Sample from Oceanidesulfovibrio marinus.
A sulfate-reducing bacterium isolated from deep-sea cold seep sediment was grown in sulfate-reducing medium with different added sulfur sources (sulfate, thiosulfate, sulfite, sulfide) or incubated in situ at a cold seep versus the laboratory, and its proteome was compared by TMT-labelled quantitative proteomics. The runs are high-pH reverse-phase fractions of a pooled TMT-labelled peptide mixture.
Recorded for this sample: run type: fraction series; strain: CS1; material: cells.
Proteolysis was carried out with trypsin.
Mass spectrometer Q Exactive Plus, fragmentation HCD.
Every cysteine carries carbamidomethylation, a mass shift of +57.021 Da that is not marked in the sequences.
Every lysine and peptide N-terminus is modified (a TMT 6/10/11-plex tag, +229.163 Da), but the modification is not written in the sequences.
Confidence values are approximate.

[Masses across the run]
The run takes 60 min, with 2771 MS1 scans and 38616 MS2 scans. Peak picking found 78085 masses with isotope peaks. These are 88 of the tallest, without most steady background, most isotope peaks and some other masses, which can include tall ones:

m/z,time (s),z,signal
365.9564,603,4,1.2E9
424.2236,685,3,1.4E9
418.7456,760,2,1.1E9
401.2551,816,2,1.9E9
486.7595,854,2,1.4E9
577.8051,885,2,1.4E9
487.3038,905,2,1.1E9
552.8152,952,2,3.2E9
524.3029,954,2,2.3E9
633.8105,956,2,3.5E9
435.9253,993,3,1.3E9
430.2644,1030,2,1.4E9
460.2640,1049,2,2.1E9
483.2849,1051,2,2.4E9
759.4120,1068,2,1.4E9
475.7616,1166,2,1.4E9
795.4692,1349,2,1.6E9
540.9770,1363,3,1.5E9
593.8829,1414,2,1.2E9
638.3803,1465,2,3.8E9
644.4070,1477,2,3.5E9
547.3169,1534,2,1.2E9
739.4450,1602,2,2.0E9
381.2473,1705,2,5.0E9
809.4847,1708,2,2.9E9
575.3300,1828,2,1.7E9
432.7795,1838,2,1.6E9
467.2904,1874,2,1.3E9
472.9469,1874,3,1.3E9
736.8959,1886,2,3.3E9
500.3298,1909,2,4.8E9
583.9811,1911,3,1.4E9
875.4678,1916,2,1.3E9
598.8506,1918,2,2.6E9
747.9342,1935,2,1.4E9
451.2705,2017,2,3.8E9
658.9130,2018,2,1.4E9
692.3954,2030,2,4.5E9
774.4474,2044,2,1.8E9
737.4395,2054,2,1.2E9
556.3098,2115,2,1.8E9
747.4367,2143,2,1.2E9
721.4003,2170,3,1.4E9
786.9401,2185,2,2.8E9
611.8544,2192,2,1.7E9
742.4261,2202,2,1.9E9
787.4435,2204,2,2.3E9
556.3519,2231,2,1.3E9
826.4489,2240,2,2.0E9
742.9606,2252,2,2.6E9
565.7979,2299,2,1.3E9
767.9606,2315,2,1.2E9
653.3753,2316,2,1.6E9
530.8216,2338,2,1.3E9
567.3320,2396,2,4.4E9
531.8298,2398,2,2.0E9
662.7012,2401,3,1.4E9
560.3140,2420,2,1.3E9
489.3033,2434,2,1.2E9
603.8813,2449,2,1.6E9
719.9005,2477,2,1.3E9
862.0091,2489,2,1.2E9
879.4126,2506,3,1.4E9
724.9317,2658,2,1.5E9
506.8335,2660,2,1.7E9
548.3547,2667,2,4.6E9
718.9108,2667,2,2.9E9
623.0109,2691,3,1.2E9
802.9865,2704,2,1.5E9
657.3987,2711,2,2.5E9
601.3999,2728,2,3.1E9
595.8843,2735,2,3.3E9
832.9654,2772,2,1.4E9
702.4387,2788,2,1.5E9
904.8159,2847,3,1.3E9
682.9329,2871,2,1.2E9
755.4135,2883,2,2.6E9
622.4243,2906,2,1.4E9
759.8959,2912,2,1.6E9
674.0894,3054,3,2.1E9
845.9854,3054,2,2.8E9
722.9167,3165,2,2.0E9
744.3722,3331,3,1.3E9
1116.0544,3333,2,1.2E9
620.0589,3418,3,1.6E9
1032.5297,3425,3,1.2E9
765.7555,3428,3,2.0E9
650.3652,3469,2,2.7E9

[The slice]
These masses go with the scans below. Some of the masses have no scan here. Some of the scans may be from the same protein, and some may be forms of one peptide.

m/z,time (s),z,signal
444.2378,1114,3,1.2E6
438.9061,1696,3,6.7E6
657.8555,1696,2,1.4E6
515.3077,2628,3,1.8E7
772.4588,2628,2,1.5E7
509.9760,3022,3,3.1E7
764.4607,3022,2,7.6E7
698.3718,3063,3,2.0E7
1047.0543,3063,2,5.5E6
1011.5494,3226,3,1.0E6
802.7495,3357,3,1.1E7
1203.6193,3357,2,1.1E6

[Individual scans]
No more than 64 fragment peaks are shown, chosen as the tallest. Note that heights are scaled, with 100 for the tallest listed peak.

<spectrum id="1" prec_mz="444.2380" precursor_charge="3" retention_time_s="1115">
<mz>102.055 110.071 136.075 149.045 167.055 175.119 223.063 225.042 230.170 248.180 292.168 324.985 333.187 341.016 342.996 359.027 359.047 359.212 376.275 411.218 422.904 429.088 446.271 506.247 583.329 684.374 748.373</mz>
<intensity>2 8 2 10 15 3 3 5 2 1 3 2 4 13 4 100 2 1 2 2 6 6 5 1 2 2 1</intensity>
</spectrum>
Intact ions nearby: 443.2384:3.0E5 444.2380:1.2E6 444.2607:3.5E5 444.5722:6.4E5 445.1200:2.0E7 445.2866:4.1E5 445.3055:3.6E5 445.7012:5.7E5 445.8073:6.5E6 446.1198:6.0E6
Sequence: EM[Oxidation]LEHLTGR
Posterior probability: 90%
Annotation: 102.055 -> Imm-E | 110.071 -> Imm-H | 175.119 -> y(1) | 230.170 -> intact tag | 292.168 -> y(5)++ | 333.187 -> y(3) | 359.212 -> b(1) | 422.904 -> p-CH4SO+++ | 446.271 -> y(4) | 506.247 -> b(2) | 583.329 -> y(5) | 684.374 -> b(4)-CH4SO | 748.373 -> b(4)

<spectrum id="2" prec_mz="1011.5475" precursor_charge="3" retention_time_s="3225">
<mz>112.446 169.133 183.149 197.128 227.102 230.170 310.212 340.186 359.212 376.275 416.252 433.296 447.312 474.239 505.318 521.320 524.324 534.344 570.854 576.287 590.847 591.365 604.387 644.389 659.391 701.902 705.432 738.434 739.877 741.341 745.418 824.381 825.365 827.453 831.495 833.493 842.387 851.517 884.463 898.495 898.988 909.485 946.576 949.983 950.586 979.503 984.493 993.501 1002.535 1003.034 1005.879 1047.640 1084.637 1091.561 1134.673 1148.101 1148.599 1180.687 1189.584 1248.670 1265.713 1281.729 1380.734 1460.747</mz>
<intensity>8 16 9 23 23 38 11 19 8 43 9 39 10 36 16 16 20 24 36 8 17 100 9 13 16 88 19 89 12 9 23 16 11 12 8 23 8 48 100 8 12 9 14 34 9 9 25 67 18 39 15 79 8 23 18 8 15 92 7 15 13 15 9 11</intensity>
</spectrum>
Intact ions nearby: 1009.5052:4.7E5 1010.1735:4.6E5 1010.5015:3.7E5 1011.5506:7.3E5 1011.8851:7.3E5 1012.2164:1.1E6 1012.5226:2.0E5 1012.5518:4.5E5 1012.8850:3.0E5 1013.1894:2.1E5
Sequence: EDKPIVFDSYDMSPVLFGTGK
Posterior probability: 99%
Annotation: 169.133 -> internal-PV-CO | 197.128 -> internal-PV | 230.170 -> intact tag | 310.212 -> internal-PIV | 359.212 -> b(1) | 376.275 -> y(1) | 416.252 -> b(3)++ | 433.296 -> y(2) | 474.239 -> b(2) | 521.320 -> b(5)++ | 524.324 -> y(8)++ | 534.344 -> y(3) | 570.854 -> b(6)++ | 591.365 -> y(4) | 644.389 -> b(7)++ | 701.902 -> b(8)++ | 738.434 -> y(5) | 745.418 -> b(9)++ | 831.495 -> b(3) | 851.517 -> y(6) | 884.463 -> b(11)++ | 949.983 -> b(12)++ | 950.586 -> y(7) | 984.493 -> b(13)-H2O++ | 993.501 -> b(13)++ | 1005.879 -> p-NH3+++ | 1047.640 -> y(8) | 1091.561 -> b(15)++ | 1134.673 -> y(9) | 1148.101 -> b(16)++ | 1148.599 -> b(16)++ isotope | 1265.713 -> y(10) | 1380.734 -> y(11)

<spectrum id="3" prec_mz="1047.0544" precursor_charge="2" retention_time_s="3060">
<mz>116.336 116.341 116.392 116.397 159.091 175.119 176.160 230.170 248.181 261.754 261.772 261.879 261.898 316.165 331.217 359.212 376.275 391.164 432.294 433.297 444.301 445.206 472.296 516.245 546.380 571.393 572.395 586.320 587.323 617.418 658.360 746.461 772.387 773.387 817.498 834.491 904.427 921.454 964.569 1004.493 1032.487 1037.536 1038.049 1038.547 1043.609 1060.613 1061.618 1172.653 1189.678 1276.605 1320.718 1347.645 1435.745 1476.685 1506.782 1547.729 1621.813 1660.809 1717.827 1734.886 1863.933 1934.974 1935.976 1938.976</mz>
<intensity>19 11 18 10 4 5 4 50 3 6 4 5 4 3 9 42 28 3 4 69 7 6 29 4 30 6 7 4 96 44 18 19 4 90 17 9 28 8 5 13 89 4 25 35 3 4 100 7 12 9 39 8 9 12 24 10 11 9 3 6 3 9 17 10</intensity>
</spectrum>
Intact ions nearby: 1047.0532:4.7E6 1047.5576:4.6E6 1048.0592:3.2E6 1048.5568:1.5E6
Sequence: EIDADMQPFAEALGK
Posterior probability: 99%
Annotation: 230.170 -> intact tag | 316.165 -> internal-PFA | 331.217 -> a(1) | 359.212 -> b(1) | 376.275 -> y(1) | 433.297 -> y(2) | 444.301 -> a(2) | 445.206 -> internal-PFAE | 472.296 -> b(2) | 516.245 -> internal-PFAEA | 546.380 -> y(3) | 587.323 -> b(3) | 617.418 -> y(4) | 658.360 -> b(4) | 746.461 -> y(5) | 773.387 -> b(5) | 817.498 -> y(6) | 904.427 -> b(6) | 964.569 -> y(7) | 1004.493 -> a(7) | 1032.487 -> b(7) | 1038.049 -> p-H2O++ | 1038.547 -> p-NH3++ | 1043.609 -> y(8)-H2O | 1061.618 -> y(8) | 1172.653 -> y(9)-NH3 | 1189.678 -> y(9) | 1276.605 -> b(9) | 1320.718 -> y(10) | 1347.645 -> b(10) | 1435.745 -> y(11) | 1476.685 -> b(11) | 1506.782 -> y(12) | 1547.729 -> b(12) | 1621.813 -> y(13) | 1660.809 -> b(13) | 1717.827 -> b(14) | 1734.886 -> y(14)

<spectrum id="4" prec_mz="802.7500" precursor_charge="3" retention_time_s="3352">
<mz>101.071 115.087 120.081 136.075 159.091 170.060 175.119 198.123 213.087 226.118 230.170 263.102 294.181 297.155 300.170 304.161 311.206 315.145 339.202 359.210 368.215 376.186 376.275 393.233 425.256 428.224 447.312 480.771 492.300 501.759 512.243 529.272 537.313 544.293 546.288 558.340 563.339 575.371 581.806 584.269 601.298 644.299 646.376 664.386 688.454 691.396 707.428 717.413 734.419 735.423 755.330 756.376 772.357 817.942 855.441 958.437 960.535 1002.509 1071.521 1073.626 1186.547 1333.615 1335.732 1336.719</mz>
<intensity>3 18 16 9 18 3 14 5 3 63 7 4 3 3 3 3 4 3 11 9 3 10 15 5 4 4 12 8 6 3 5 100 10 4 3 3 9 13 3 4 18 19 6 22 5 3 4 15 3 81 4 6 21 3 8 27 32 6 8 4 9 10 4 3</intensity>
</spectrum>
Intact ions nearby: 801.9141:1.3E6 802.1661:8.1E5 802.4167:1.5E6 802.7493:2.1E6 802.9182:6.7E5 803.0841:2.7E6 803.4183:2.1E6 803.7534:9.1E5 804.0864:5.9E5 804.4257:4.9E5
Sequence: YVATAPQIFDLWQDPQER
Posterior probability: 99%
Annotation: 101.071 -> Imm-Q | 120.081 -> Imm-F | 136.075 -> Imm-Y | 159.091 -> Imm-W | 175.119 -> y(1) | 198.123 -> internal-PQ-CO | 213.087 -> internal-DP | 226.118 -> internal-PQ | 230.170 -> intact tag | 263.102 -> internal-FD | 297.155 -> internal-APQ | 300.170 -> internal-LW | 304.161 -> y(2) | 315.145 -> internal-WQ | 339.202 -> internal-PQI | 376.186 -> internal-IFD | 393.233 -> b(1) | 492.300 -> b(2) | 512.243 -> y(4)-NH3 | 529.272 -> y(4) | 563.339 -> b(3) | 601.298 -> internal-PQIFD | 644.299 -> y(5) | 646.376 -> b(4)-H2O | 664.386 -> b(4) | 707.428 -> a(5) | 717.413 -> b(5)-H2O | 735.423 -> b(5) | 755.330 -> y(6)-NH3 | 772.357 -> y(6) | 958.437 -> y(7) | 960.535 -> b(7) | 1071.521 -> y(8) | 1073.626 -> b(8) | 1186.547 -> y(9) | 1333.615 -> y(10)

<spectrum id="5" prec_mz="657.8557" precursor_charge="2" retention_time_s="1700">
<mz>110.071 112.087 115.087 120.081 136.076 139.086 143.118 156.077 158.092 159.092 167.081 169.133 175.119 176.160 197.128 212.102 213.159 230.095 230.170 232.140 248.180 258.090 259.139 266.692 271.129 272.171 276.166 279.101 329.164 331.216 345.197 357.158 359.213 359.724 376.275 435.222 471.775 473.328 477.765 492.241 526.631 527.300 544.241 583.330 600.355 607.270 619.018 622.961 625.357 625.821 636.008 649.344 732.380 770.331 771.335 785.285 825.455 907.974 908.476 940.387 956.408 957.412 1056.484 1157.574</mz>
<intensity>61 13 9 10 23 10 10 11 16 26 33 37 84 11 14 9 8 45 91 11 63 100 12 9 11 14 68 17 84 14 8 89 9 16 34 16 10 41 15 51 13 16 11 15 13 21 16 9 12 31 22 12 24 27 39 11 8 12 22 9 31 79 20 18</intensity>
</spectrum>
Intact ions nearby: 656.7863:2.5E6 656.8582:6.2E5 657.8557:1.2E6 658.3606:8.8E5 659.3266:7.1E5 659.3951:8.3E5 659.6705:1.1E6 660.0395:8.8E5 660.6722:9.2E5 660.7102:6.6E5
Compared with scan 1, the neutral mass is about 16.00 Da lighter. Recurring here: scan 1's b(1), y(1) and y(5). Shifted by that mass: scan 1's b(4) to 732.380.
Sequence: EMLEHLTGR
Posterior probability: 99%
Annotation: 110.071 -> Imm-H | 112.087 -> Imm-R-NH3 | 158.092 -> y(1)-NH3 | 175.119 -> y(1) | 230.170 -> intact tag | 232.140 -> y(2) | 331.216 -> a(1) | 359.213 -> b(1) | 435.222 -> b(5)++ | 583.330 -> y(5) | 649.344 -> p-NH3++ | 732.380 -> b(4) | 825.455 -> y(7)

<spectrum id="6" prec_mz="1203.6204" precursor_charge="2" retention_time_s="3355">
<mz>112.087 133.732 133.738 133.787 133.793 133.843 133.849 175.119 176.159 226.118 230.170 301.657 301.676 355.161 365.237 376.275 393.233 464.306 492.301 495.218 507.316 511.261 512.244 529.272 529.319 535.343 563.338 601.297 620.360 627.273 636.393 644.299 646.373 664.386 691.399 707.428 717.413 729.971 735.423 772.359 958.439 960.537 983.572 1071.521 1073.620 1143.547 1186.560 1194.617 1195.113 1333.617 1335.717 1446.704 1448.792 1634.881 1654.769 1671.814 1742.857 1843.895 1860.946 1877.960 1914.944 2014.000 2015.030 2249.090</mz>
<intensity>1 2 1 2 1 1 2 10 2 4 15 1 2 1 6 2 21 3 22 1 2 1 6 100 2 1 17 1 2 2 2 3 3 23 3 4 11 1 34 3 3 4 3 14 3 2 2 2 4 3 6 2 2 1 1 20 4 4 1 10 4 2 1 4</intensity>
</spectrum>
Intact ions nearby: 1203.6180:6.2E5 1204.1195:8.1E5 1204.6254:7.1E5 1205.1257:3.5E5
Same neutral mass as scan 4, at another charge and at about the same time. Shared peaks include scan 4's b(8), y(1), y(4), y(5), y(6), y(7), y(8) and y(10).
Sequence: YVATAPQIFDLWQDPQER
Posterior probability: 99%
Annotation: 112.087 -> Imm-R-NH3 | 175.119 -> y(1) | 226.118 -> internal-PQ | 230.170 -> intact tag | 355.161 -> internal-PQE | 365.237 -> a(1) | 393.233 -> b(1) | 464.306 -> a(2) | 492.301 -> b(2) | 511.261 -> y(4)-H2O | 512.244 -> y(4)-NH3 | 529.272 -> y(4) | 535.343 -> a(3) | 563.338 -> b(3) | 601.297 -> internal-PQIFD | 627.273 -> y(5)-NH3 | 636.393 -> a(4) | 644.299 -> y(5) | 646.373 -> b(4)-H2O | 664.386 -> b(4) | 707.428 -> a(5) | 717.413 -> b(5)-H2O | 735.423 -> b(5) | 772.359 -> y(6) | 958.439 -> y(7) | 960.537 -> b(7) | 1071.521 -> y(8) | 1073.620 -> b(8) | 1194.617 -> p-H2O++ | 1195.113 -> p-NH3++ | 1333.617 -> y(10) | 1335.717 -> b(10) | 1446.704 -> y(11) | 1448.792 -> b(11) | 1634.881 -> b(12) | 1671.814 -> y(13) | 1742.857 -> y(14) | 1843.895 -> y(15) | 1860.946 -> b(14)-NH3 | 1877.960 -> b(14) | 1914.944 -> y(16) | 2014.000 -> y(17)

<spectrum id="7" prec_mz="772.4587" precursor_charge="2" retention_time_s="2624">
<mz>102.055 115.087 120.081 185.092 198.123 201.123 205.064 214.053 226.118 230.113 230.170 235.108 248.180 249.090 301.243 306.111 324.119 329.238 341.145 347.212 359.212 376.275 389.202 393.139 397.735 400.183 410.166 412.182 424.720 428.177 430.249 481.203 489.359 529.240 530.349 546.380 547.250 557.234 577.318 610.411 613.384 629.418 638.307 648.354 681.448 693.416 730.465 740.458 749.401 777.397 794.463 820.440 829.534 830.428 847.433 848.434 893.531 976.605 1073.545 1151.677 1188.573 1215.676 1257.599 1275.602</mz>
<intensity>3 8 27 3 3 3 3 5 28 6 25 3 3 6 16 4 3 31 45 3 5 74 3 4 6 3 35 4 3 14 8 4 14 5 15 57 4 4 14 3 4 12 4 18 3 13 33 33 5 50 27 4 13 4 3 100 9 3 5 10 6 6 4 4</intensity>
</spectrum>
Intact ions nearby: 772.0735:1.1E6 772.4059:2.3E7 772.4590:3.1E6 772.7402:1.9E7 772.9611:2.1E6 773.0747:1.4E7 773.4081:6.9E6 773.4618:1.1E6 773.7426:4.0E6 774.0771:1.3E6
Sequence: VPAIAWM[Oxidation]PGK
Posterior probability: 98%
Annotation: 230.170 -> intact tag | 301.243 -> a(1) | 329.238 -> b(1) | 376.275 -> y(1) | 530.349 -> y(3) | 610.411 -> b(4) | 613.384 -> y(4)-CH4SO | 681.448 -> b(5) | 740.458 -> p-CH4SO++ | 1151.677 -> y(9)-CH4SO | 1215.676 -> y(9)
Further peaks fit a co-eluting peptide: EAFAEAPQDSFVTM[Oxidation]GIK, charge 3, m/z 772.41; its peaks: 430.249 -> b(2) | 489.359 -> y(2) | 546.380 -> y(3) | 577.318 -> b(3) | 648.354 -> b(4) | 693.416 -> y(4) | 777.397 -> b(5) | 794.463 -> y(5) | 848.434 -> b(6) | 893.531 -> y(6) | 1073.545 -> b(8) | 1188.573 -> b(9) | 1275.602 -> b(10)

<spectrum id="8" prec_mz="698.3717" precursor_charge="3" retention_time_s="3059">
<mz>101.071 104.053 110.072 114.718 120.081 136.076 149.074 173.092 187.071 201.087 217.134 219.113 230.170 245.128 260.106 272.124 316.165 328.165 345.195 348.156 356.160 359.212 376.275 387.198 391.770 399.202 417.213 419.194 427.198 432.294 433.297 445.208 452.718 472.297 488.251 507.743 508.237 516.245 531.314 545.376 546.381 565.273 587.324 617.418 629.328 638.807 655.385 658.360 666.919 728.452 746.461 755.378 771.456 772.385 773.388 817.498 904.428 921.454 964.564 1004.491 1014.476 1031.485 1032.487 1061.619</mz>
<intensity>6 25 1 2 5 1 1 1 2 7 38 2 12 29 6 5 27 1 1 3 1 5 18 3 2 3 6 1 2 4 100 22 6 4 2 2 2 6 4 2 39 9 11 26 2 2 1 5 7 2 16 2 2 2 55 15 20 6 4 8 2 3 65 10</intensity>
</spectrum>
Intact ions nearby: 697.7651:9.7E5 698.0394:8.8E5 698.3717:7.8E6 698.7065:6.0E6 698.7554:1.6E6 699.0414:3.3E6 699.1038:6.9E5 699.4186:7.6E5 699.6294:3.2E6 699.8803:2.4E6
Same neutral mass as scan 3, at another charge and at about the same time. The peaks in common include scan 3's y(1), y(2), y(3), y(4), y(5), y(6), y(7) and y(8).
Sequence: EIDADMQPFAEALGK
Posterior probability: 99%
Annotation: 101.071 -> Imm-Q | 104.053 -> Imm-M | 120.081 -> Imm-F | 173.092 -> internal-AE-CO | 187.071 -> internal-DA | 201.087 -> internal-AE | 217.134 -> internal-PF-CO | 219.113 -> internal-FA | 230.170 -> intact tag | 245.128 -> internal-PF | 260.106 -> internal-MQ | 272.124 -> internal-AEA | 316.165 -> internal-PFA | 348.156 -> internal-FAE | 359.212 -> b(1) | 376.275 -> y(1) | 419.194 -> internal-FAEA | 433.297 -> y(2) | 445.208 -> internal-PFAE | 472.297 -> b(2) | 516.245 -> internal-PFAEA | 531.314 -> y(8)++ | 546.381 -> y(3) | 587.324 -> b(3) | 617.418 -> y(4) | 629.328 -> internal-PFAEAL | 658.360 -> b(4) | 728.452 -> y(5)-H2O | 746.461 -> y(5) | 755.378 -> b(5)-H2O | 773.388 -> b(5) | 817.498 -> y(6) | 904.428 -> b(6) | 964.564 -> y(7) | 1004.491 -> a(7) | 1014.476 -> b(7)-H2O | 1032.487 -> b(7) | 1061.619 -> y(8)

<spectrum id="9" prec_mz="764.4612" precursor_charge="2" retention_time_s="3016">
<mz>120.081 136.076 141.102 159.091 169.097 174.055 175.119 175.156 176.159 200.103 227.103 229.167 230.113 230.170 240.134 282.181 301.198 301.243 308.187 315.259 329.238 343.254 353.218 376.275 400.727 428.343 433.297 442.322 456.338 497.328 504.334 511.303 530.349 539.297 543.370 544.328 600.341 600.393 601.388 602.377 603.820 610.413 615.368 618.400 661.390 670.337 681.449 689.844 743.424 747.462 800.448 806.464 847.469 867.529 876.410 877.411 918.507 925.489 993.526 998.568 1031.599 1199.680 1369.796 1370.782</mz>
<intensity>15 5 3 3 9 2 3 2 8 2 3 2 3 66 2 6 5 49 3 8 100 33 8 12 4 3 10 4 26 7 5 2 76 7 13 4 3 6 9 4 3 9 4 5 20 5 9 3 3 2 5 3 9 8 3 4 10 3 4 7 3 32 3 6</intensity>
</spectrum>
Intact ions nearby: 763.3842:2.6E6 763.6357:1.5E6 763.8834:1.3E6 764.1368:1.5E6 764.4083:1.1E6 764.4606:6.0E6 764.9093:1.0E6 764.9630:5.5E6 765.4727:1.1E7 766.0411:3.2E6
Relative to scan 7, the neutral mass is about 16.00 Da lighter. Shared peaks include scan 7's b(1), b(4), b(5), y(1) and y(3). Moved by the same mass: that scan's y(9) to 1199.680.
Sequence: VPAIAWMPGK
Posterior probability: 99%
Annotation: 141.102 -> internal-PA-CO | 159.091 -> Imm-W | 169.097 -> internal-PA | 230.170 -> intact tag | 282.181 -> internal-PAI | 301.243 -> a(1) | 329.238 -> b(1) | 353.218 -> internal-PAIA | 376.275 -> y(1) | 433.297 -> y(2) | 497.328 -> b(3) | 530.349 -> y(3) | 539.297 -> internal-PAIAW | 600.341 -> y(9)++ | 610.413 -> b(4) | 661.390 -> y(4) | 670.337 -> internal-PAIAWM | 681.449 -> b(5) | 847.469 -> y(5) | 867.529 -> b(6) | 918.507 -> y(6) | 998.568 -> b(7) | 1031.599 -> y(7) | 1199.680 -> y(9)

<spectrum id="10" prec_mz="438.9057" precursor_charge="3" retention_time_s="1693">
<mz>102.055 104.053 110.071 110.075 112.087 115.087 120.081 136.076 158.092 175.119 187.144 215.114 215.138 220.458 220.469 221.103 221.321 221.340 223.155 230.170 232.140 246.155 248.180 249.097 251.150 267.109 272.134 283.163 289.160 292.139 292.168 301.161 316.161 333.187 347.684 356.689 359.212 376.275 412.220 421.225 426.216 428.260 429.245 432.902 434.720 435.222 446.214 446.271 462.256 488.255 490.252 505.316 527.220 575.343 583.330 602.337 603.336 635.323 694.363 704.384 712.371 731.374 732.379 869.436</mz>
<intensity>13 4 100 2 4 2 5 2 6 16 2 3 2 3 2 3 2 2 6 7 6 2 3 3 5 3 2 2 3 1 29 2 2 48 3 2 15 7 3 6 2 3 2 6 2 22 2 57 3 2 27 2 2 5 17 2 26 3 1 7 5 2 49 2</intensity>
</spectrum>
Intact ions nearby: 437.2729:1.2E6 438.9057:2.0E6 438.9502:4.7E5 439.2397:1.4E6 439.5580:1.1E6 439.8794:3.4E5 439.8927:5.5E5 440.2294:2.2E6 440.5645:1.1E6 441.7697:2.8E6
The same neutral mass as scan 5, at another charge and at about the same time. Shared peaks include that scan's b(1), b(4), b(5)++, y(1), y(2) and y(5).
Sequence: EMLEHLTGR
Posterior probability: 99%
Annotation: 102.055 -> Imm-E | 104.053 -> Imm-M | 110.071 -> Imm-H | 112.087 -> Imm-R-NH3 | 158.092 -> y(1)-NH3 | 175.119 -> y(1) | 187.144 -> internal-LT-CO | 215.114 -> y(2)-NH3 | 215.138 -> internal-LT | 223.155 -> internal-HL-CO | 230.170 -> intact tag | 232.140 -> y(2) | 249.097 -> internal-EH-H2O | 251.150 -> internal-HL | 267.109 -> internal-EH | 283.163 -> y(5)-H2O++ | 292.168 -> y(5)++ | 316.161 -> y(3)-NH3 | 333.187 -> y(3) | 347.684 -> y(6)-H2O++ | 356.689 -> y(6)++ | 359.212 -> b(1) | 426.216 -> b(5)-H2O++ | 428.260 -> y(4)-H2O | 429.245 -> y(4)-NH3 | 432.902 -> p-H2O+++ | 435.222 -> b(5)++ | 446.271 -> y(4) | 462.256 -> a(2) | 490.252 -> b(2) | 575.343 -> a(3) | 583.330 -> y(5) | 603.336 -> b(3) | 694.363 -> y(6)-H2O | 704.384 -> a(4) | 712.371 -> y(6) | 732.379 -> b(4) | 869.436 -> b(5)

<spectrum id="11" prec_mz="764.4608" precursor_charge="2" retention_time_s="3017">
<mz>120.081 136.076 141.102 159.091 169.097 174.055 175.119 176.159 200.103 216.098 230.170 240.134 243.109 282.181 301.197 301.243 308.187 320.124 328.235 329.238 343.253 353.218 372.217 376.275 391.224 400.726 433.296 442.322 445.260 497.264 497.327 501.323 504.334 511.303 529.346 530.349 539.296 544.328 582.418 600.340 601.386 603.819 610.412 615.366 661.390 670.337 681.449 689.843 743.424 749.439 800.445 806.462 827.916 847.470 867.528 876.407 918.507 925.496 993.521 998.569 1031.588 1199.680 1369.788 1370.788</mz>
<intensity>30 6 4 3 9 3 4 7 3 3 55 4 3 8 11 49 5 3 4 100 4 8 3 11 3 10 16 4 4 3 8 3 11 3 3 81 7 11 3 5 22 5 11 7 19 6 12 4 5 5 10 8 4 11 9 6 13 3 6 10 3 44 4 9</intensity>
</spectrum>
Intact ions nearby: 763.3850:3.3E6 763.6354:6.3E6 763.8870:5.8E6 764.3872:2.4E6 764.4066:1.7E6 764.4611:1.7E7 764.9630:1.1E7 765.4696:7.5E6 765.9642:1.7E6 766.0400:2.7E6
Same precursor as scan 9 and at about the same time. Recurring here: scan 9's y(2), y(3), y(4), y(5), y(6), y(7), y(9) and y(9)++.
Sequence: VPAIAWMPGK
Posterior probability: 99%
Annotation: 141.102 -> internal-PA-CO | 159.091 -> Imm-W | 169.097 -> internal-PA | 230.170 -> intact tag | 282.181 -> internal-PAI | 301.243 -> a(1) | 329.238 -> b(1) | 353.218 -> internal-PAIA | 376.275 -> y(1) | 433.296 -> y(2) | 497.327 -> b(3) | 530.349 -> y(3) | 539.296 -> internal-PAIAW | 582.418 -> a(4) | 600.340 -> y(9)++ | 610.412 -> b(4) | 661.390 -> y(4) | 670.337 -> internal-PAIAWM | 681.449 -> b(5) | 847.470 -> y(5) | 867.528 -> b(6) | 918.507 -> y(6) | 998.569 -> b(7) | 1031.588 -> y(7) | 1199.680 -> y(9)

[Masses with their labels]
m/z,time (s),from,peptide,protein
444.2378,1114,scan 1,EM[Oxidation]LEHLTGR,Uncharacterized protein (A0A6P1ZLU3)
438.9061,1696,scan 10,EMLEHLTGR,Uncharacterized protein (A0A6P1ZLU3)
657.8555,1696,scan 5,EMLEHLTGR,Uncharacterized protein (A0A6P1ZLU3)
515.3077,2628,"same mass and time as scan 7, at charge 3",VPAIAWM[Oxidation]PGK,Arylsulfatase (A0ABX6NNJ0)
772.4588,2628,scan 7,VPAIAWM[Oxidation]PGK,Arylsulfatase (A0ABX6NNJ0)
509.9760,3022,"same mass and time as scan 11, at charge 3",VPAIAWMPGK,Arylsulfatase (A0ABX6NNJ0)
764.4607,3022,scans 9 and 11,VPAIAWMPGK,Arylsulfatase (A0ABX6NNJ0)
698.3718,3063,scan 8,EIDADMQPFAEALGK,Uncharacterized protein (A0A6P1ZLU3)
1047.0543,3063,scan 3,EIDADMQPFAEALGK,Uncharacterized protein (A0A6P1ZLU3)
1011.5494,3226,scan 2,EDKPIVFDSYDMSPVLFGTGK,Arylsulfatase (A0ABX6NNJ0)
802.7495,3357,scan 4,YVATAPQIFDLWQDPQER,Arylsulfatase (A0ABX6NNJ0)
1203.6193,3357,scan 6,YVATAPQIFDLWQDPQER,Arylsulfatase (A0ABX6NNJ0)

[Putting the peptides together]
- Scans 1, 3, 5, 8 and 10: 2 peptides of Uncharacterized protein (DQK91_02315, A0A6P1ZLU3). These scans cover residues 31-54 of its 227 residues.
- Scans 2, 4, 6, 7, 9 and 11: 3 peptides of Arylsulfatase (E8L03_07205, A0ABX6NNJ0). These scans cover residues 335-344, 378-398 and 453-470 of its 544 residues.